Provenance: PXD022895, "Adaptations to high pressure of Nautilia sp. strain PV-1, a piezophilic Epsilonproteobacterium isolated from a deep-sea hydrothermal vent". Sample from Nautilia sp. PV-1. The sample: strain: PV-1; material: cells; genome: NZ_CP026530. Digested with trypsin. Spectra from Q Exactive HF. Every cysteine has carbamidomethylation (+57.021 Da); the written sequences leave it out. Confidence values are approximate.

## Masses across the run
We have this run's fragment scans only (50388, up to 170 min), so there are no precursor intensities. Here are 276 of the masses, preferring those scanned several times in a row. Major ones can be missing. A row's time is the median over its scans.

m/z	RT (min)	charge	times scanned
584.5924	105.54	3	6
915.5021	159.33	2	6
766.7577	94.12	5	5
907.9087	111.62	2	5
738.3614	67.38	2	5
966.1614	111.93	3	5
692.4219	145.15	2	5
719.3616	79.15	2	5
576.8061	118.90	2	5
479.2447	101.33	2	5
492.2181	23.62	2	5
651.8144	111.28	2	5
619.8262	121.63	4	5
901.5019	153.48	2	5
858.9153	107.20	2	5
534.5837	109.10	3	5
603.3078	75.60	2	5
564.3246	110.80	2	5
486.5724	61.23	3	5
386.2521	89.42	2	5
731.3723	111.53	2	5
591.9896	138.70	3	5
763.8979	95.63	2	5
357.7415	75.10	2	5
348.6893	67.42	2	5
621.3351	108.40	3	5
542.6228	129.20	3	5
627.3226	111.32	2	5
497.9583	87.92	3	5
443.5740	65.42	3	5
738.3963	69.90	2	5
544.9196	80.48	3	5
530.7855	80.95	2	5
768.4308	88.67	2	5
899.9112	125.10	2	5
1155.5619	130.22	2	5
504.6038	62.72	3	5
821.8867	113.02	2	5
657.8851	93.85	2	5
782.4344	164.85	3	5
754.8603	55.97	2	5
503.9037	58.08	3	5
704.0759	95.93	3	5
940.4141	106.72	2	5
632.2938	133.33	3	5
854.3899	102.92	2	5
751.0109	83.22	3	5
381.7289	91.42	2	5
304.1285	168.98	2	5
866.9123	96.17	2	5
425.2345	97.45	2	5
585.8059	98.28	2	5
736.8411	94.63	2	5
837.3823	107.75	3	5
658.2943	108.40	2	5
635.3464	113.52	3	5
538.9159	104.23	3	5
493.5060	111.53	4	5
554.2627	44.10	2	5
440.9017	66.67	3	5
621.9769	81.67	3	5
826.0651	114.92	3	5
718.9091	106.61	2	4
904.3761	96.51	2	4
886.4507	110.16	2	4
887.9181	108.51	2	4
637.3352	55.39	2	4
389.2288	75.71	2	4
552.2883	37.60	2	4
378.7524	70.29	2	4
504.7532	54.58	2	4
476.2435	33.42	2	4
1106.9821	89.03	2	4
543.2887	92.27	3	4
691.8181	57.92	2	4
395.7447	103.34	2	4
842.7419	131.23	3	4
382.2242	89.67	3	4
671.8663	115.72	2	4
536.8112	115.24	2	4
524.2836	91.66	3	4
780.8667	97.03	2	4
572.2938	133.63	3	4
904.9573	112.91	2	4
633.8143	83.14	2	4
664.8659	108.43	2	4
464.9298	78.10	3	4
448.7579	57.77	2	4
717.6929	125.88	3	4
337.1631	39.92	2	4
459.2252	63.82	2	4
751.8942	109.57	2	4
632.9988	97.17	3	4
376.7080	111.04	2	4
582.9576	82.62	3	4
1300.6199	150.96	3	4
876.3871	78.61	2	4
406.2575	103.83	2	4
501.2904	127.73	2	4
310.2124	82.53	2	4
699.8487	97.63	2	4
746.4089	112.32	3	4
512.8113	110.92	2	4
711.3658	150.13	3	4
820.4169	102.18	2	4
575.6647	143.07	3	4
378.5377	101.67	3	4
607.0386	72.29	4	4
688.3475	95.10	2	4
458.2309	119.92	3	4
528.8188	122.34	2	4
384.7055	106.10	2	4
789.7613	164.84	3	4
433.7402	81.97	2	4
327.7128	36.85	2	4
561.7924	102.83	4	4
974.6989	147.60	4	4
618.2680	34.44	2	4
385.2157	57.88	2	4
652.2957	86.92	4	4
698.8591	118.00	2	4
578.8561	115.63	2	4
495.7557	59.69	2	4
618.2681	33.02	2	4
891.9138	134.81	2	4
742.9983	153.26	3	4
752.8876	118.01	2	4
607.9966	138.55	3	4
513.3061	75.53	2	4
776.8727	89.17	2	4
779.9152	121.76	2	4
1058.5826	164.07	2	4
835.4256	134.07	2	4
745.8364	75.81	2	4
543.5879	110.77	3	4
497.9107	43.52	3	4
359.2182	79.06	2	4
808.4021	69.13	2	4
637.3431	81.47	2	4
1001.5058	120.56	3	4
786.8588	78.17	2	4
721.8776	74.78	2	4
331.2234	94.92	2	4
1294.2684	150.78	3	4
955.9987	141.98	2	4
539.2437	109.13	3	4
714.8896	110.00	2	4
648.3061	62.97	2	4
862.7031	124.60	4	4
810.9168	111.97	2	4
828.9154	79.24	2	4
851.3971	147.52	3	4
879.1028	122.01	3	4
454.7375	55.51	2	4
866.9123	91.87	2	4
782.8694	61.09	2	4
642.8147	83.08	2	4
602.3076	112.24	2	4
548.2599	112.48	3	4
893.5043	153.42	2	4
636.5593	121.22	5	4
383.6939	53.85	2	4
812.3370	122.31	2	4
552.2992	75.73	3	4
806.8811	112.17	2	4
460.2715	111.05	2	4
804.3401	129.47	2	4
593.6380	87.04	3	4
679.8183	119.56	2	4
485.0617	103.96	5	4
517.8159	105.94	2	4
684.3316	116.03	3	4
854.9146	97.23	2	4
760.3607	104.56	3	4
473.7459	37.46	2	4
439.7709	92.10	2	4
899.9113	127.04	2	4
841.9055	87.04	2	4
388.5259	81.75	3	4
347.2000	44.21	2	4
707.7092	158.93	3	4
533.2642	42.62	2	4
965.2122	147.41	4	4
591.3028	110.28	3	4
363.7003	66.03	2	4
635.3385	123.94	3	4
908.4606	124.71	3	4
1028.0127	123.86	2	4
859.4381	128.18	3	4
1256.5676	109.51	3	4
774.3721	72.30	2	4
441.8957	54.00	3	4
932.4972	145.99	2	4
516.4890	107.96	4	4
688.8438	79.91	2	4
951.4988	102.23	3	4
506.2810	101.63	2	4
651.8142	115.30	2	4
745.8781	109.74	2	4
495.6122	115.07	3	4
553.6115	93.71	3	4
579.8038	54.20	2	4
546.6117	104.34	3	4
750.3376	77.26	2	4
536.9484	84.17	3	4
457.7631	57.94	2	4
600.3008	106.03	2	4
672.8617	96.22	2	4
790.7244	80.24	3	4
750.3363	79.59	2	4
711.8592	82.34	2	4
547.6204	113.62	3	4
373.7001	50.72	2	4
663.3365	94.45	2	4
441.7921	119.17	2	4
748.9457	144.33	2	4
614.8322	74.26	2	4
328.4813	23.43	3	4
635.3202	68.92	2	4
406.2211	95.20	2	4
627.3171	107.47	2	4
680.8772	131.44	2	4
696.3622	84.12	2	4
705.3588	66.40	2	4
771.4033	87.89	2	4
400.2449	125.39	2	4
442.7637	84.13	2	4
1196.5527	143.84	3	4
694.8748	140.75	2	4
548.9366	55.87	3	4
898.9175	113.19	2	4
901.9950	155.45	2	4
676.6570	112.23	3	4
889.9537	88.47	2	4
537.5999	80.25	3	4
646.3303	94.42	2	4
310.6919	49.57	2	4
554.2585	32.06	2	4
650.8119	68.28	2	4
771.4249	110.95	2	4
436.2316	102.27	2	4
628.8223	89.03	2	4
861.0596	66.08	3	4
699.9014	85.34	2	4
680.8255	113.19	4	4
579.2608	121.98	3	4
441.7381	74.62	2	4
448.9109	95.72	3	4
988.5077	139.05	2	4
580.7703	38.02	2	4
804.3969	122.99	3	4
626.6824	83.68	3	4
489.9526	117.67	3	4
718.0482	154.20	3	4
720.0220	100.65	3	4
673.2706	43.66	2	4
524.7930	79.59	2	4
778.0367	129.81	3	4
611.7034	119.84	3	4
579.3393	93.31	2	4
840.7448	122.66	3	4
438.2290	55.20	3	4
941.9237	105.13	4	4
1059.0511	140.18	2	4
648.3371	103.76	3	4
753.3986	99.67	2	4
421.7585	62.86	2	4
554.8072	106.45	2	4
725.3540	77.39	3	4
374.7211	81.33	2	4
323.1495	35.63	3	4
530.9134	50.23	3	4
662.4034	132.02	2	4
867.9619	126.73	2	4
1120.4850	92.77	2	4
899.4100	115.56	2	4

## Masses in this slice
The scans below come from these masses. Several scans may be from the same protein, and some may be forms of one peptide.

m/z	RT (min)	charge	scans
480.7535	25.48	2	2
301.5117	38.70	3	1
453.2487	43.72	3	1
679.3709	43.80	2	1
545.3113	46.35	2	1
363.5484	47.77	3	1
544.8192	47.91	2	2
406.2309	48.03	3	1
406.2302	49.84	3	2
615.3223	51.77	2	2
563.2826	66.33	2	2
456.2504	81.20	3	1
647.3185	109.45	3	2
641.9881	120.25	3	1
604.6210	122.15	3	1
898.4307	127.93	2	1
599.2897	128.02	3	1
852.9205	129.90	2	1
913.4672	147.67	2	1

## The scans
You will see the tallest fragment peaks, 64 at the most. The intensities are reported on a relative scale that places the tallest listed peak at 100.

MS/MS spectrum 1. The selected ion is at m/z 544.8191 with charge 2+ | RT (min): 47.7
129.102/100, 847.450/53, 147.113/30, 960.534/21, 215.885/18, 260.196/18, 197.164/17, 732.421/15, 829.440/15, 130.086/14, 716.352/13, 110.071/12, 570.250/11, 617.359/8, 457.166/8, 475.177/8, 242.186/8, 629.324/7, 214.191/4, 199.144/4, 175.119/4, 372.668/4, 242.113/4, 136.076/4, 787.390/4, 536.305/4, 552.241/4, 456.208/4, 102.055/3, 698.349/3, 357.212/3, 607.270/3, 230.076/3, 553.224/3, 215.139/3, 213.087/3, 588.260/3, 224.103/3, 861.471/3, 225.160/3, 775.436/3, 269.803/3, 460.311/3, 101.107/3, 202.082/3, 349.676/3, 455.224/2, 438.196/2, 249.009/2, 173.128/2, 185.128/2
Peak annotations: 101.11 = a1; 129.10 = y1-H2O; 130.09 = y1-NH3; 147.11 = y1; 202.08 = int(NS); 214.19 = a2; 225.16 = b2-NH3; 242.19 = b2; 260.20 = y2; 349.68 = b7-H2O²⁺; 357.21 = b3; 460.31 = y4; 536.31 = precursor-NH3²⁺; 629.32 = b6; 698.35 = b7-H2O; 716.35 = b7; 732.42 = y7; 829.44 = b8; 847.45 = y8; 960.53 = y9
Peptide candidates:
1) KIDSANSIIK (99%)

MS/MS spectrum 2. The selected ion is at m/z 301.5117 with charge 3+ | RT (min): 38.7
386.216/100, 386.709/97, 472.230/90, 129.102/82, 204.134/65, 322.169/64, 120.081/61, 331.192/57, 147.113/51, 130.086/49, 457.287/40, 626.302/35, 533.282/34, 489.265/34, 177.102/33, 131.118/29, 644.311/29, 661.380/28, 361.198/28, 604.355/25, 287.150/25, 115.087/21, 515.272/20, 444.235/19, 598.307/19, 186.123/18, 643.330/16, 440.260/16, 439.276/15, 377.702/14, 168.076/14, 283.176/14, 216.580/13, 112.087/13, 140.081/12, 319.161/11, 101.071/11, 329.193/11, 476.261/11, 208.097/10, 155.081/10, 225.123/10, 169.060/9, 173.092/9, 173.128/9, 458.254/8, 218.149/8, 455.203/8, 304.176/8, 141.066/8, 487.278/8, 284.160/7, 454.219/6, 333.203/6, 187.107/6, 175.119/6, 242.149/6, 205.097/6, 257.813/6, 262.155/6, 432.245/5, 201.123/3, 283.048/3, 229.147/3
Peak annotations: 101.07 = immonium Q; 112.09 = immonium R-NH3; 120.08 = immonium F; 129.10 = y1-H2O; 130.09 = y1-NH3; 147.11 = y1; 186.12 = y2-H2O; 187.11 = y2-NH3; 204.13 = y2; 225.12 = b2-NH3; 229.15 = y4²⁺; 242.15 = b2; 283.18 = y3-H2O; 284.16 = y3-NH3; 331.19 = y6²⁺; 361.20 = int(GFR); 386.71 = y7-NH3²⁺; 439.28 = y4-H2O; 440.26 = y4-NH3; 457.29 = y4; 458.25 = int(GFRP); 604.36 = y5; 661.38 = y6
Peptide candidates:
1) IQGFRPGK (90%)

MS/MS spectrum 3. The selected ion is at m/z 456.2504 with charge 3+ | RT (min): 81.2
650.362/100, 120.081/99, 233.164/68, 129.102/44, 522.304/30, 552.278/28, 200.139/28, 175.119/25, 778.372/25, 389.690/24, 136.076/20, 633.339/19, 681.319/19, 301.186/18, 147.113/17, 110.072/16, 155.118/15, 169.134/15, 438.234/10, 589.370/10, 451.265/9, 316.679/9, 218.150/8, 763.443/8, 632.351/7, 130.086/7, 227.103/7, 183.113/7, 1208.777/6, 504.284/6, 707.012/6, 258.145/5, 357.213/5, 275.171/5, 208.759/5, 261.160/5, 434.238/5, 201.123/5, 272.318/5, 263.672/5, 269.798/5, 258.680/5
Peak annotations: 120.08 = immonium F; 129.10 = y1-H2O; 130.09 = y1-NH3; 136.08 = immonium Y; 147.11 = y1; 200.14 = y2-H2O; 201.12 = y2-NH3; 218.15 = y2; 258.15 = y3-NH3; 275.17 = y3; 389.69 = y7²⁺; 438.23 = y4; 552.28 = y5; 589.37 = b5; 681.32 = y6; 778.37 = y7
Peptide candidates:
1) IKVTFPENYGAK (99%)
Further peaks fit a co-eluting peptide: FLQAYLR [z=2] - 175.12 = y1; 261.16 = b2; 451.27 = y3; 522.30 = y4; 650.36 = y5; 763.44 = y6

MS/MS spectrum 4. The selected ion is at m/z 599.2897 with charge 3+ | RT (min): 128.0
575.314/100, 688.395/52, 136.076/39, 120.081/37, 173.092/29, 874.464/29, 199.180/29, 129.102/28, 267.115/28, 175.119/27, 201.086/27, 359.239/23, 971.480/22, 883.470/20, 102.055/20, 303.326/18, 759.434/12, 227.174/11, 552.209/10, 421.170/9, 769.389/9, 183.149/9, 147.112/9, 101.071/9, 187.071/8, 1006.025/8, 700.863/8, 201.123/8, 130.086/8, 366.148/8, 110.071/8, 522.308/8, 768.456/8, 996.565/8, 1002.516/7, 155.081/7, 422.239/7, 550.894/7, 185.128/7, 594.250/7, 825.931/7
Peak annotations: 101.07 = immonium Q; 102.06 = immonium E; 136.08 = immonium Y; 175.12 = y1; 185.13 = int(AI); 187.07 = int(AD); 201.12 = int(IS); 267.12 = a2; 366.15 = b3; 421.17 = int(YAAD); 552.21 = b5; 575.31 = y5; 688.40 = y6; 759.43 = y7; 874.46 = y8; 1002.52 = y9
Peptide candidates:
1) MYAADIEQDAISE(+14.02)AVR (35%)
2) anything else (65%)

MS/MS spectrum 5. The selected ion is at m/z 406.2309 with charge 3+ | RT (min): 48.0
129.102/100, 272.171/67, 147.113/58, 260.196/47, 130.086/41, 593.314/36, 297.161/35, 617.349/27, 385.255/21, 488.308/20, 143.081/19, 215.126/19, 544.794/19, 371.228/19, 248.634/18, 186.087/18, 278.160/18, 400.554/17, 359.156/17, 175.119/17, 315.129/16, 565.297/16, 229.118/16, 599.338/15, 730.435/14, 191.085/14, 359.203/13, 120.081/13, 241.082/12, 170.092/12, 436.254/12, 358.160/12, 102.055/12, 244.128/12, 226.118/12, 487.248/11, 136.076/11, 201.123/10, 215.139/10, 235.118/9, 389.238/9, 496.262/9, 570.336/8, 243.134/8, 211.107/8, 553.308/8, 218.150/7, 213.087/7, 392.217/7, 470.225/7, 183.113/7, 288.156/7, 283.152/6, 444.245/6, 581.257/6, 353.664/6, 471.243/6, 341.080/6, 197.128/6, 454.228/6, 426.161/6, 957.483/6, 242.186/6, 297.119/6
Peak annotations: 102.06 = immonium E; 129.10 = y1-H2O; 130.09 = y1-NH3; 147.11 = y1; 226.12 = b2-H2O; 242.19 = y2-H2O; 244.13 = b2; 260.20 = y2; 358.16 = int(EVE); 359.16 = b3; 371.23 = y3-H2O; 389.24 = y3; 400.55 = precursor-NH3³⁺; 470.23 = b4-NH3; 471.24 = int(IEVE); 487.25 = b4; 488.31 = y4; 544.79 = y9²⁺; 599.34 = y5-H2O; 617.35 = y5; 730.44 = y6; 957.48 = b8
Peptide candidates:
1) KDDKIEVEIK (99%)

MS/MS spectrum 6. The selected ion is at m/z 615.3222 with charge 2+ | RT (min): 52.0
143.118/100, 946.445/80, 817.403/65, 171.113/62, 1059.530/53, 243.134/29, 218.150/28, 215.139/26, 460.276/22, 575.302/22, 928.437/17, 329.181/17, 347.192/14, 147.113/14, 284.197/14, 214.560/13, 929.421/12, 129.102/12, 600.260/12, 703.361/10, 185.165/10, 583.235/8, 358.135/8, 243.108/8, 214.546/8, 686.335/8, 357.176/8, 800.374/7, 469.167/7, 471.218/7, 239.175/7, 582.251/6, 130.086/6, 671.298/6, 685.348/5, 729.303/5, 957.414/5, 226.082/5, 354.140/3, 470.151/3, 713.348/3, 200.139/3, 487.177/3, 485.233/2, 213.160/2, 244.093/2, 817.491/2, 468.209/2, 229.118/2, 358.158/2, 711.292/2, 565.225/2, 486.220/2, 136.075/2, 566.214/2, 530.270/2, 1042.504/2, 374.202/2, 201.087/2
Peak annotations: 129.10 = y1-H2O; 130.09 = y1-NH3; 143.12 = a2; 147.11 = y1; 171.11 = b2; 185.17 = int(VI-CO); 200.14 = y2-H2O; 201.09 = int(EA); 213.16 = int(VI); 215.14 = int(IE-CO); 218.15 = y2; 226.08 = int(EN-H2O); 229.12 = int(DL); 243.11 = int(NQ); 243.13 = int(IE); 244.09 = int(EN); 284.20 = b3; 329.18 = y3-H2O; 347.19 = y3; 357.18 = int(IEN); 358.14 = int(NQD); 358.16 = int(DLE); 460.28 = y4; 471.22 = int(NQDL); 485.23 = int(IENQ); 486.22 = int(QDLE); 487.18 = int(ENQD); 530.27 = y9²⁺; 575.30 = y5; 685.35 = y6-H2O; 686.34 = y6-NH3; 703.36 = y6; 800.37 = y7-NH3; 817.40 = y7; 928.44 = y8-H2O; 929.42 = y8-NH3; 946.45 = y8; 1042.50 = y9-NH3; 1059.53 = y9
Peptide candidates:
1) AVIENQDLEAK (99%)

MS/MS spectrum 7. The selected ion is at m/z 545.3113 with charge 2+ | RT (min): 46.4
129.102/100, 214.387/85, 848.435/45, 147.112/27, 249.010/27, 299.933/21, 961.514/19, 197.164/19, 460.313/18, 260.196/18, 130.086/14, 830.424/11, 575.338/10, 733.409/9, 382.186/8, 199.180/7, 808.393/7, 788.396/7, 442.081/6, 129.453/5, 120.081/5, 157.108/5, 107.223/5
Compared with scan 1, the neutral mass is about 0.98 Da heavier. The peaks in common include that scan's y1, y2 and y4. Shifted by that mass: scan 1's b8 to 830.42, y7 to 733.41, y8 to 848.44, y9 to 961.51.
Peak annotations: 129.10 = y1-H2O; 130.09 = y1-NH3; 147.11 = y1; 260.20 = y2; 460.31 = y4; 575.34 = y5; 733.41 = y7; 830.42 = b8; 848.44 = y8; 961.51 = y9
Peptide candidates:
1) KIDSAN(+0.98)SIIK (98%)

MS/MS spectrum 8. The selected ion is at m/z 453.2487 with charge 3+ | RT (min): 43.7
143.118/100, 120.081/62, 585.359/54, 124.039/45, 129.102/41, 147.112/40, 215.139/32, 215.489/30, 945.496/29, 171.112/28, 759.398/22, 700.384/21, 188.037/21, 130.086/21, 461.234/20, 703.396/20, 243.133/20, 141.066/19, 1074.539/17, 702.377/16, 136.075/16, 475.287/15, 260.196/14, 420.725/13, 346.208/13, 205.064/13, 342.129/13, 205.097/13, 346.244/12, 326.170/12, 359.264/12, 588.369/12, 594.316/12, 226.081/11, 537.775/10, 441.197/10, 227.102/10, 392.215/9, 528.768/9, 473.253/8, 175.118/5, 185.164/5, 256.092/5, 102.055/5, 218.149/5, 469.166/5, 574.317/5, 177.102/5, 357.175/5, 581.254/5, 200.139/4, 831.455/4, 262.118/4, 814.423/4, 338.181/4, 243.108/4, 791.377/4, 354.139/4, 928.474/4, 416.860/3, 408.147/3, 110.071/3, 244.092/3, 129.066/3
Relative to scan 6, the neutral mass is about 128.09 Da heavier. Shared peaks include scan 6's b2 and y1. Moved by the same mass: scan 6's y2 to 346.24 (y3 here), y3 to 475.29 (y4 here), y4 to 588.37 (y5 here), y5 to 703.40 (y6 here), y6 to 831.46 (y7 here).
Peak annotations: 102.06 = immonium E; 129.10 = y1-H2O; 130.09 = y1-NH3; 143.12 = a2; 147.11 = y1; 171.11 = b2; 346.24 = y3; 357.18 = int(IEN); 473.25 = y8²⁺; 475.29 = y4; 528.77 = y9-H2O²⁺; 537.78 = y9²⁺; 588.37 = y5; 594.32 = y10²⁺; 703.40 = y6; 814.42 = y7-NH3; 831.46 = y7; 928.47 = y8-NH3; 945.50 = y8; 1074.54 = y9
Peptide candidates:
1) AVIENQDLEAKK (98%)
Further peaks fit a co-eluting peptide: FGGAIDGAAK [z=2] - 205.10 = b2; 218.15 = y2; 262.12 = b3; 346.21 = y4; 461.23 = y5; 574.32 = y6; 702.38 = y8; 759.40 = y9

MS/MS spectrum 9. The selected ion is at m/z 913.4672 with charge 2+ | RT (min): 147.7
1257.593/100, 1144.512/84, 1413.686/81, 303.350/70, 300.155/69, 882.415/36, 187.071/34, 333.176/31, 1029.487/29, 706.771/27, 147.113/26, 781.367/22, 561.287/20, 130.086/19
Peak annotations: 130.09 = y1-NH3; 147.11 = y1; 187.07 = b2; 300.16 = b3; 333.18 = y3; 561.29 = y5; 781.37 = y7; 882.42 = y8; 1029.49 = y9; 1144.51 = y10; 1257.59 = y11; 1413.69 = y13
Peptide candidates:
1) EGLIGVIDFTGYIDGEK (99%)

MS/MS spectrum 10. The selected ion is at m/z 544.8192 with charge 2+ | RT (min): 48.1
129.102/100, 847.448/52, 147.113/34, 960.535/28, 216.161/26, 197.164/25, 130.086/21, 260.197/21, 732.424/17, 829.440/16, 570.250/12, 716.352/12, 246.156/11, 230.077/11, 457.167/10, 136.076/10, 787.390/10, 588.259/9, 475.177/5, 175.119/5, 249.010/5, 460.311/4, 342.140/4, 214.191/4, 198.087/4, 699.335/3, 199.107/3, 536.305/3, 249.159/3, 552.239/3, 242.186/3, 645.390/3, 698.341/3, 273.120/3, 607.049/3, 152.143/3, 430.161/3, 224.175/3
The same precursor as scan 1 and at about the same time. Recurring here: scan 1's b7, b8, y1, y2, y4, y7, y8 and y9.
Peak annotations: 129.10 = y1-H2O; 130.09 = y1-NH3; 147.11 = y1; 214.19 = a2; 224.18 = b2-H2O; 242.19 = b2; 260.20 = y2; 273.12 = int(SAN); 460.31 = y4; 536.31 = precursor-NH3²⁺; 645.39 = y6; 698.34 = b7-H2O; 699.34 = b7-NH3; 716.35 = b7; 732.42 = y7; 829.44 = b8; 847.45 = y8; 960.54 = y9
Peptide candidates:
1) KIDSANSIIK (99%)

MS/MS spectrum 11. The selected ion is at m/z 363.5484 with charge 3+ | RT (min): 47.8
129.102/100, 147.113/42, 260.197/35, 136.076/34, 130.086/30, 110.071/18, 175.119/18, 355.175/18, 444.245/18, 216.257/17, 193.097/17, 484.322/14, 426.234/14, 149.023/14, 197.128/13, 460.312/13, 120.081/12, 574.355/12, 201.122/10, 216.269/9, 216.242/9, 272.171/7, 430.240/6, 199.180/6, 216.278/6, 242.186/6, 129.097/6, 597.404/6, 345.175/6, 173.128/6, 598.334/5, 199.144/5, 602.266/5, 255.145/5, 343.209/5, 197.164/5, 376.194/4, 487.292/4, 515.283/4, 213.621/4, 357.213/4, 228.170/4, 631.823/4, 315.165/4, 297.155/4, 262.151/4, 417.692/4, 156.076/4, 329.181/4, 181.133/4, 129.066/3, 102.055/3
The same neutral mass as scan 1, at another charge and at about the same time. The peaks in common include scan 1's b2, b3, y1, y2 and y4.
Peak annotations: 129.10 = y1-H2O; 130.09 = y1-NH3; 147.11 = y1; 213.62 = b4-H2O²⁺; 242.19 = b2; 260.20 = y2; 315.17 = b6²⁺; 357.21 = b3; 426.23 = b4-H2O; 444.25 = b4; 460.31 = y4; 515.28 = b5; 574.36 = y5
Peptide candidates:
1) KIDSANSIIK (99%)

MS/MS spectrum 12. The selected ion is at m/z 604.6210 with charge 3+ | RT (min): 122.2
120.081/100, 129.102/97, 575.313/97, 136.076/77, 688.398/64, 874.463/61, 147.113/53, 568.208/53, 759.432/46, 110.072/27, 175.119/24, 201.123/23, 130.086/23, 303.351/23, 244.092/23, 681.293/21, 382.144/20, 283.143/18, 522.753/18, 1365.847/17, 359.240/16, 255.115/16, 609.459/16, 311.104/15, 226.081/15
Peak annotations: 136.08 = immonium Y; 175.12 = y1; 201.12 = int(IS); 244.09 = int(QD); 311.10 = b2; 382.14 = b3; 568.21 = b5; 575.31 = y5; 681.29 = b6; 688.40 = y6; 759.43 = y7; 874.46 = y8
Peptide candidates:
1) M(+15.99)YAADIEQDAISE(+14.02)AVR (40%)
2) anything else (60%)

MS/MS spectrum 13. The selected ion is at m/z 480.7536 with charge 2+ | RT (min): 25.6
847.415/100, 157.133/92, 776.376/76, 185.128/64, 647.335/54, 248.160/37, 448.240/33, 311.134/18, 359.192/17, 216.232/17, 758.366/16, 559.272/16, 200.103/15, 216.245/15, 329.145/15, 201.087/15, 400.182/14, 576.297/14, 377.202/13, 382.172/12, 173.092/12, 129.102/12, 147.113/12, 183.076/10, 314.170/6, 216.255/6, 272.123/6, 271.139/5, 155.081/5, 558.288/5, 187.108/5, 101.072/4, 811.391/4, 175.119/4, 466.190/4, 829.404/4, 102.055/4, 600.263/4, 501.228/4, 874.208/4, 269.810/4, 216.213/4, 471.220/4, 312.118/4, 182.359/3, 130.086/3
Peak annotations: 101.07 = immonium Q; 102.06 = immonium E; 129.10 = y1-H2O; 130.09 = y1-NH3; 147.11 = y1; 157.13 = a2; 173.09 = int(AE-CO); 183.08 = int(AE-H2O); 185.13 = b2; 200.10 = int(AQ); 201.09 = int(AE); 248.16 = y2; 271.14 = int(AQA); 272.12 = int(AEA); 311.13 = int(EAQ-H2O); 314.17 = b3; 329.15 = int(EAQ); 359.19 = y3-H2O; 377.20 = y3; 400.18 = int(AEAQ); 448.24 = y4; 558.29 = y5-H2O; 559.27 = y5-NH3; 576.30 = y5; 647.34 = y6; 758.37 = y7-H2O; 776.38 = y7; 829.40 = y8-H2O; 847.42 = y8
Peptide candidates:
1) IAEAQAETK (99%)

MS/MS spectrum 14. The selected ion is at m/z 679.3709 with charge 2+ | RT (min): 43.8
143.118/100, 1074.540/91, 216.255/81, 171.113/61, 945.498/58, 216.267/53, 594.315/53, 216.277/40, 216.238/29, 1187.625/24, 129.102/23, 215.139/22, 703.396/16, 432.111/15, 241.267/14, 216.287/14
Same neutral mass as scan 8, at another charge and at about the same time. Shared peaks include that scan's b2, y6, y8, y9 and y10²⁺.
Peak annotations: 129.10 = y1-H2O; 143.12 = a2; 171.11 = b2; 594.32 = y10²⁺; 703.40 = y6; 945.50 = y8; 1074.54 = y9; 1187.63 = y10
Peptide candidates:
1) AVIENQDLEAKK (90%)

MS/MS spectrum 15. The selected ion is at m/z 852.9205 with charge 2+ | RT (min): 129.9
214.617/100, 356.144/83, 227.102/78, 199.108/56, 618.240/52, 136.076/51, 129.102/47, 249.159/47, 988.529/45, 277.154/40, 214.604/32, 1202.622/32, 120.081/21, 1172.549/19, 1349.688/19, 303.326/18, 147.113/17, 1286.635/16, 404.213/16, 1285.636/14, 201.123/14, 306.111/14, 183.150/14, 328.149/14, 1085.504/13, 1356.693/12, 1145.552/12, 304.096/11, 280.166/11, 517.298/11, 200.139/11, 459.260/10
Peak annotations: 120.08 = immonium F; 129.10 = y1-H2O; 147.11 = y1; 199.11 = a2; 201.12 = int(VT); 227.10 = b2; 328.15 = a3; 356.14 = b3; 404.21 = y3; 517.30 = y4; 618.24 = b5; 988.53 = y8; 1202.62 = y10; 1349.69 = y11
Peptide candidates:
1) (+26.02)-EAEFDVTLQEIQEK (90%)

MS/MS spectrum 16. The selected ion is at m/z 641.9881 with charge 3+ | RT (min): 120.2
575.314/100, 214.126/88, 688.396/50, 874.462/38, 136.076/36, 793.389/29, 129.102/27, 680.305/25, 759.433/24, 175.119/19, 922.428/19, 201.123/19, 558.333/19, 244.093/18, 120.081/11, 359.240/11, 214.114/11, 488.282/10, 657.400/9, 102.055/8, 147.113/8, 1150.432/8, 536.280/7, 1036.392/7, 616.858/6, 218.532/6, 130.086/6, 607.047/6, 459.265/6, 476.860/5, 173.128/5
Peak annotations: 102.06 = immonium E; 136.08 = immonium Y; 173.13 = int(IS-CO); 175.12 = y1; 201.12 = int(IS); 244.09 = int(QD); 488.28 = y4; 575.31 = y5; 680.31 = b6; 688.40 = y6; 759.43 = y7; 793.39 = b7; 874.46 = y8; 922.43 = b8
Peptide candidates:
1) KMYAADIEQDAISE(+14.02)AVR (60%)
2) anything else (40%)

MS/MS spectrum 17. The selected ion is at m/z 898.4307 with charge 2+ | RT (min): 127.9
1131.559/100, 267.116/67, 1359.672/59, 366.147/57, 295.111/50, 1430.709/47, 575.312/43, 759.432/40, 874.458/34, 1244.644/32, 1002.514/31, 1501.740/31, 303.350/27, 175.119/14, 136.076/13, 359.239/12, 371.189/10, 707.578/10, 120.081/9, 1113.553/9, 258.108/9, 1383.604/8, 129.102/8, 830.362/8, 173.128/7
Peak annotations: 136.08 = immonium Y; 175.12 = y1; 258.11 = int(EQ); 267.12 = a2; 295.11 = b2; 366.15 = b3; 371.19 = int(IEQ); 575.31 = y5; 759.43 = y7; 874.46 = y8; 1002.51 = y9; 1113.55 = y10-H2O; 1131.56 = y10; 1244.64 = y11; 1359.67 = y12; 1430.71 = y13; 1501.74 = y14
Peptide candidates:
1) MYAADIEQDAISE(+14.02)AVR (60%)
2) anything else (40%)

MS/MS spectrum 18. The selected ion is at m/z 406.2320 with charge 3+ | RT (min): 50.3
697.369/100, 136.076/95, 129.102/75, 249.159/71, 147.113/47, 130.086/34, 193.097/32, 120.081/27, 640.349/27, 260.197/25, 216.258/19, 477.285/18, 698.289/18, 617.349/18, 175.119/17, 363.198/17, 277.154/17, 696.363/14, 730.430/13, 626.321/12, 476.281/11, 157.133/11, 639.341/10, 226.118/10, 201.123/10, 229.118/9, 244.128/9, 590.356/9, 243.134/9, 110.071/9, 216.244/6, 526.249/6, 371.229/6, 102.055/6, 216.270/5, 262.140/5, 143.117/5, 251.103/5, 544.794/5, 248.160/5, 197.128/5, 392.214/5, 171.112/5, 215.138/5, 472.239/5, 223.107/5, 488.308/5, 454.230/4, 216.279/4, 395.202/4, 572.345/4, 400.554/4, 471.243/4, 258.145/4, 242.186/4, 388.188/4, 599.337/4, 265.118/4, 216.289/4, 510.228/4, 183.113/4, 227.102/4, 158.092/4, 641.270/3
Same precursor as scan 5, but 2 min later. Shared peaks include that scan's b2, y1, y2, y4, y5, y6 and y9²⁺.
Peak annotations: 102.06 = immonium E; 129.10 = y1-H2O; 130.09 = y1-NH3; 147.11 = y1; 226.12 = b2-H2O; 227.10 = b2-NH3; 242.19 = y2-H2O; 244.13 = b2; 260.20 = y2; 371.23 = y3-H2O; 400.55 = precursor-NH3³⁺; 488.31 = y4; 544.79 = y9²⁺; 599.34 = y5-H2O; 617.35 = y5; 730.43 = y6
Peptide candidates:
1) KDDKIEVEIK (99%)

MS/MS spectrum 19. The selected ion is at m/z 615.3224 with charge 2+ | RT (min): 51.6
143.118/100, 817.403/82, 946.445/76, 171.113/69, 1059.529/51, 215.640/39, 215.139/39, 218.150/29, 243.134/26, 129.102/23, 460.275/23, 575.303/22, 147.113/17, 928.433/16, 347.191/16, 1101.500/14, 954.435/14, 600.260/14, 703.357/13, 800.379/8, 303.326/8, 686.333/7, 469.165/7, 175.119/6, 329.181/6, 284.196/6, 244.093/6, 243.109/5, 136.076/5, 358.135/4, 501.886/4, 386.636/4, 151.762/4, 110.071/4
Same precursor as scan 6 and at about the same time. The peaks in common include that scan's y2, y3, y4, y5, y6, y7, y8 and y9.
Peak annotations: 129.10 = y1-H2O; 143.12 = a2; 147.11 = y1; 171.11 = b2; 215.14 = int(IE-CO); 218.15 = y2; 243.11 = int(NQ); 243.13 = int(IE); 244.09 = int(EN); 284.20 = b3; 329.18 = y3-H2O; 347.19 = y3; 358.14 = int(NQD); 460.28 = y4; 575.30 = y5; 686.33 = y6-NH3; 703.36 = y6; 800.38 = y7-NH3; 817.40 = y7; 928.43 = y8-H2O; 946.45 = y8; 1059.53 = y9
Peptide candidates:
1) AVIENQDLEAK (99%)

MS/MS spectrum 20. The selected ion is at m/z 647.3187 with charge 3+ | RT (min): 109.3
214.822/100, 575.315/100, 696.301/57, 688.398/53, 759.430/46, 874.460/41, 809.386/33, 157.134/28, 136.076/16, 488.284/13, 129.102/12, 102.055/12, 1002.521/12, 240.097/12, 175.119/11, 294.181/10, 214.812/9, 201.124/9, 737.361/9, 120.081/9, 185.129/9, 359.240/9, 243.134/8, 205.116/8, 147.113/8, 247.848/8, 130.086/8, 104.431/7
Peak annotations: 102.06 = immonium E; 136.08 = immonium Y; 157.13 = int(AI-CO); 175.12 = y1; 185.13 = int(AI); 201.12 = int(IS); 243.13 = int(IE); 488.28 = y4; 575.32 = y5; 688.40 = y6; 696.30 = b6; 759.43 = y7; 809.39 = b7; 874.46 = y8; 1002.52 = y9
Peptide candidates:
1) KM(+15.99)YAADIEQDAISE(+14.02)AVR (60%)
2) KM(+15.99)YAADIEQDAISEAVR(+14.02) (5%)
3) anything else (35%)
Too few site-determining ions to place the modification firmly.

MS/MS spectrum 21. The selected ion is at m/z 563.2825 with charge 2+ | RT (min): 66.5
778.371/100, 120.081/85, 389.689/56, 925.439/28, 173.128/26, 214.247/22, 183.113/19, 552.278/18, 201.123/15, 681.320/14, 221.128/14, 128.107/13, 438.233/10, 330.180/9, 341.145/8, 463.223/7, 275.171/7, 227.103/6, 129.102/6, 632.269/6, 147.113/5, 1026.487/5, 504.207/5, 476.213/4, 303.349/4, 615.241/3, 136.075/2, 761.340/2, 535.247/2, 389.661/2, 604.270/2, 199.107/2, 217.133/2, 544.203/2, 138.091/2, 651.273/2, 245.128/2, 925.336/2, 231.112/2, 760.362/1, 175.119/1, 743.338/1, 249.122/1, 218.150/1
Relative to scan 3, this peptide measures about 241.18 Da lighter. Shared peaks include scan 3's y1, y2, y3, y4, y5, y6, y7 and y7²⁺.
Peak annotations: 120.08 = immonium F; 129.10 = y1-H2O; 136.08 = immonium Y; 147.11 = y1; 173.13 = a2; 183.11 = b2-H2O; 199.11 = int(PE-CO); 201.12 = b2; 217.13 = int(FP-CO); 218.15 = y2; 221.13 = int(TF-CO); 227.10 = int(PE); 231.11 = int(TF-H2O); 245.13 = int(FP); 249.12 = int(TF); 275.17 = y3; 330.18 = b3-H2O; 341.15 = int(PEN); 389.69 = y7²⁺; 438.23 = y4; 463.22 = y8²⁺; 504.21 = int(PENY); 535.25 = y5-NH3; 552.28 = y5; 632.27 = int(PENYGA); 681.32 = y6; 760.36 = y7-H2O; 761.34 = y7-NH3; 778.37 = y7; 925.44 = y8; 1026.49 = y9
Peptide candidates:
1) VTFPENYGAK (99%)

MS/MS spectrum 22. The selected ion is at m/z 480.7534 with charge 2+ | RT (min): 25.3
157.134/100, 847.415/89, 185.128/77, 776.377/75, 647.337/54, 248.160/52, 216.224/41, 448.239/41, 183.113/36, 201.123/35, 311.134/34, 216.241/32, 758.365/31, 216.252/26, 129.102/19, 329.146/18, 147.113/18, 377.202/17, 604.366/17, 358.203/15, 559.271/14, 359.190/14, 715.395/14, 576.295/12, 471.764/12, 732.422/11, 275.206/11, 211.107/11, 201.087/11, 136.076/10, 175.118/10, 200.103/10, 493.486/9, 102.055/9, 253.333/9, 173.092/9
Same precursor as scan 13 and at about the same time. The peaks in common include scan 13's y1, y2, y3, y4, y5, y6, y7 and y8.
Peak annotations: 102.06 = immonium E; 129.10 = y1-H2O; 147.11 = y1; 157.13 = a2; 173.09 = int(AE-CO); 185.13 = b2; 200.10 = int(AQ); 201.09 = int(AE); 248.16 = y2; 311.13 = int(EAQ-H2O); 329.15 = int(EAQ); 359.19 = y3-H2O; 377.20 = y3; 448.24 = y4; 559.27 = y5-NH3; 576.30 = y5; 647.34 = y6; 758.37 = y7-H2O; 776.38 = y7; 847.42 = y8
Peptide candidates:
1) IAEAQAETK (99%)

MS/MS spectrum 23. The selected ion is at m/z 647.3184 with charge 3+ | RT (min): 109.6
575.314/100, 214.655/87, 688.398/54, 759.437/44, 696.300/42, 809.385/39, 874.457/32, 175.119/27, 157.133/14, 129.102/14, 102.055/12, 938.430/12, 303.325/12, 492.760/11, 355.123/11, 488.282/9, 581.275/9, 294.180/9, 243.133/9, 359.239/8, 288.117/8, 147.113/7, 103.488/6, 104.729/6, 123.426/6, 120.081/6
Peak annotations: 102.06 = immonium E; 175.12 = y1; 243.13 = int(IE); 488.28 = y4; 492.76 = y9-H2O²⁺; 575.31 = y5; 581.28 = b5; 688.40 = y6; 696.30 = b6; 759.44 = y7; 809.39 = b7; 874.46 = y8; 938.43 = b8
Peptide candidates:
1) KM(+15.99)YAADIEQDAISE(+14.02)AVR (65%)
2) anything else (35%)

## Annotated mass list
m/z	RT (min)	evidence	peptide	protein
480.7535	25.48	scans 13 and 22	IAEAQAETK	tig
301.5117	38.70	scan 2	IQGFRPGK	tig
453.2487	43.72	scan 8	AVIENQDLEAKK	tig
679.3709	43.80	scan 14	AVIENQDLEAKK	tig
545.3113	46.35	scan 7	KIDSAN(+0.98)SIIK	tig
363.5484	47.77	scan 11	KIDSANSIIK	tig
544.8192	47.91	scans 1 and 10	KIDSANSIIK	tig
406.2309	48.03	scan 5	KDDKIEVEIK	tig
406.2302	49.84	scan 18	KDDKIEVEIK	tig
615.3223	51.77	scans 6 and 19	AVIENQDLEAK	tig
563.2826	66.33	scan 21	VTFPENYGAK	tig
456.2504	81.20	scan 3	IKVTFPENYGAK	tig
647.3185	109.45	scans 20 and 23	KM(+15.99)YAADIEQDAISE(+14.02)AVR (uncertain)	tig, if the peptide is right
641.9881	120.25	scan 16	KMYAADIEQDAISE(+14.02)AVR (uncertain)	tig, if the peptide is right
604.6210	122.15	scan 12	M(+15.99)YAADIEQDAISE(+14.02)AVR (only a guess)	tig, if the peptide is right
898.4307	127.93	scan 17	MYAADIEQDAISE(+14.02)AVR (uncertain)	tig, if the peptide is right
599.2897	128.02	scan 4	MYAADIEQDAISE(+14.02)AVR (only a guess)	tig, if the peptide is right
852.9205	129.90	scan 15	(+26.02)-EAEFDVTLQEIQEK	tig
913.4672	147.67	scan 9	EGLIGVIDFTGYIDGEK	tig

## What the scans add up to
- Scans 1, 2, 3, 5, 6, 7, 8, 9, 10, 11, 13, 14, 15, 18, 19, 21 and 22: 10 peptides of Trigger factor (tig, B9L6X4, Nautilia profundicola). These scans cover residues 6-27, 40-47, 98-107, 144-152, 161-177, 214-225 and 231-244 of its 428 residues. Scans 4, 12, 16, 17, 20 and 23 may belong here too.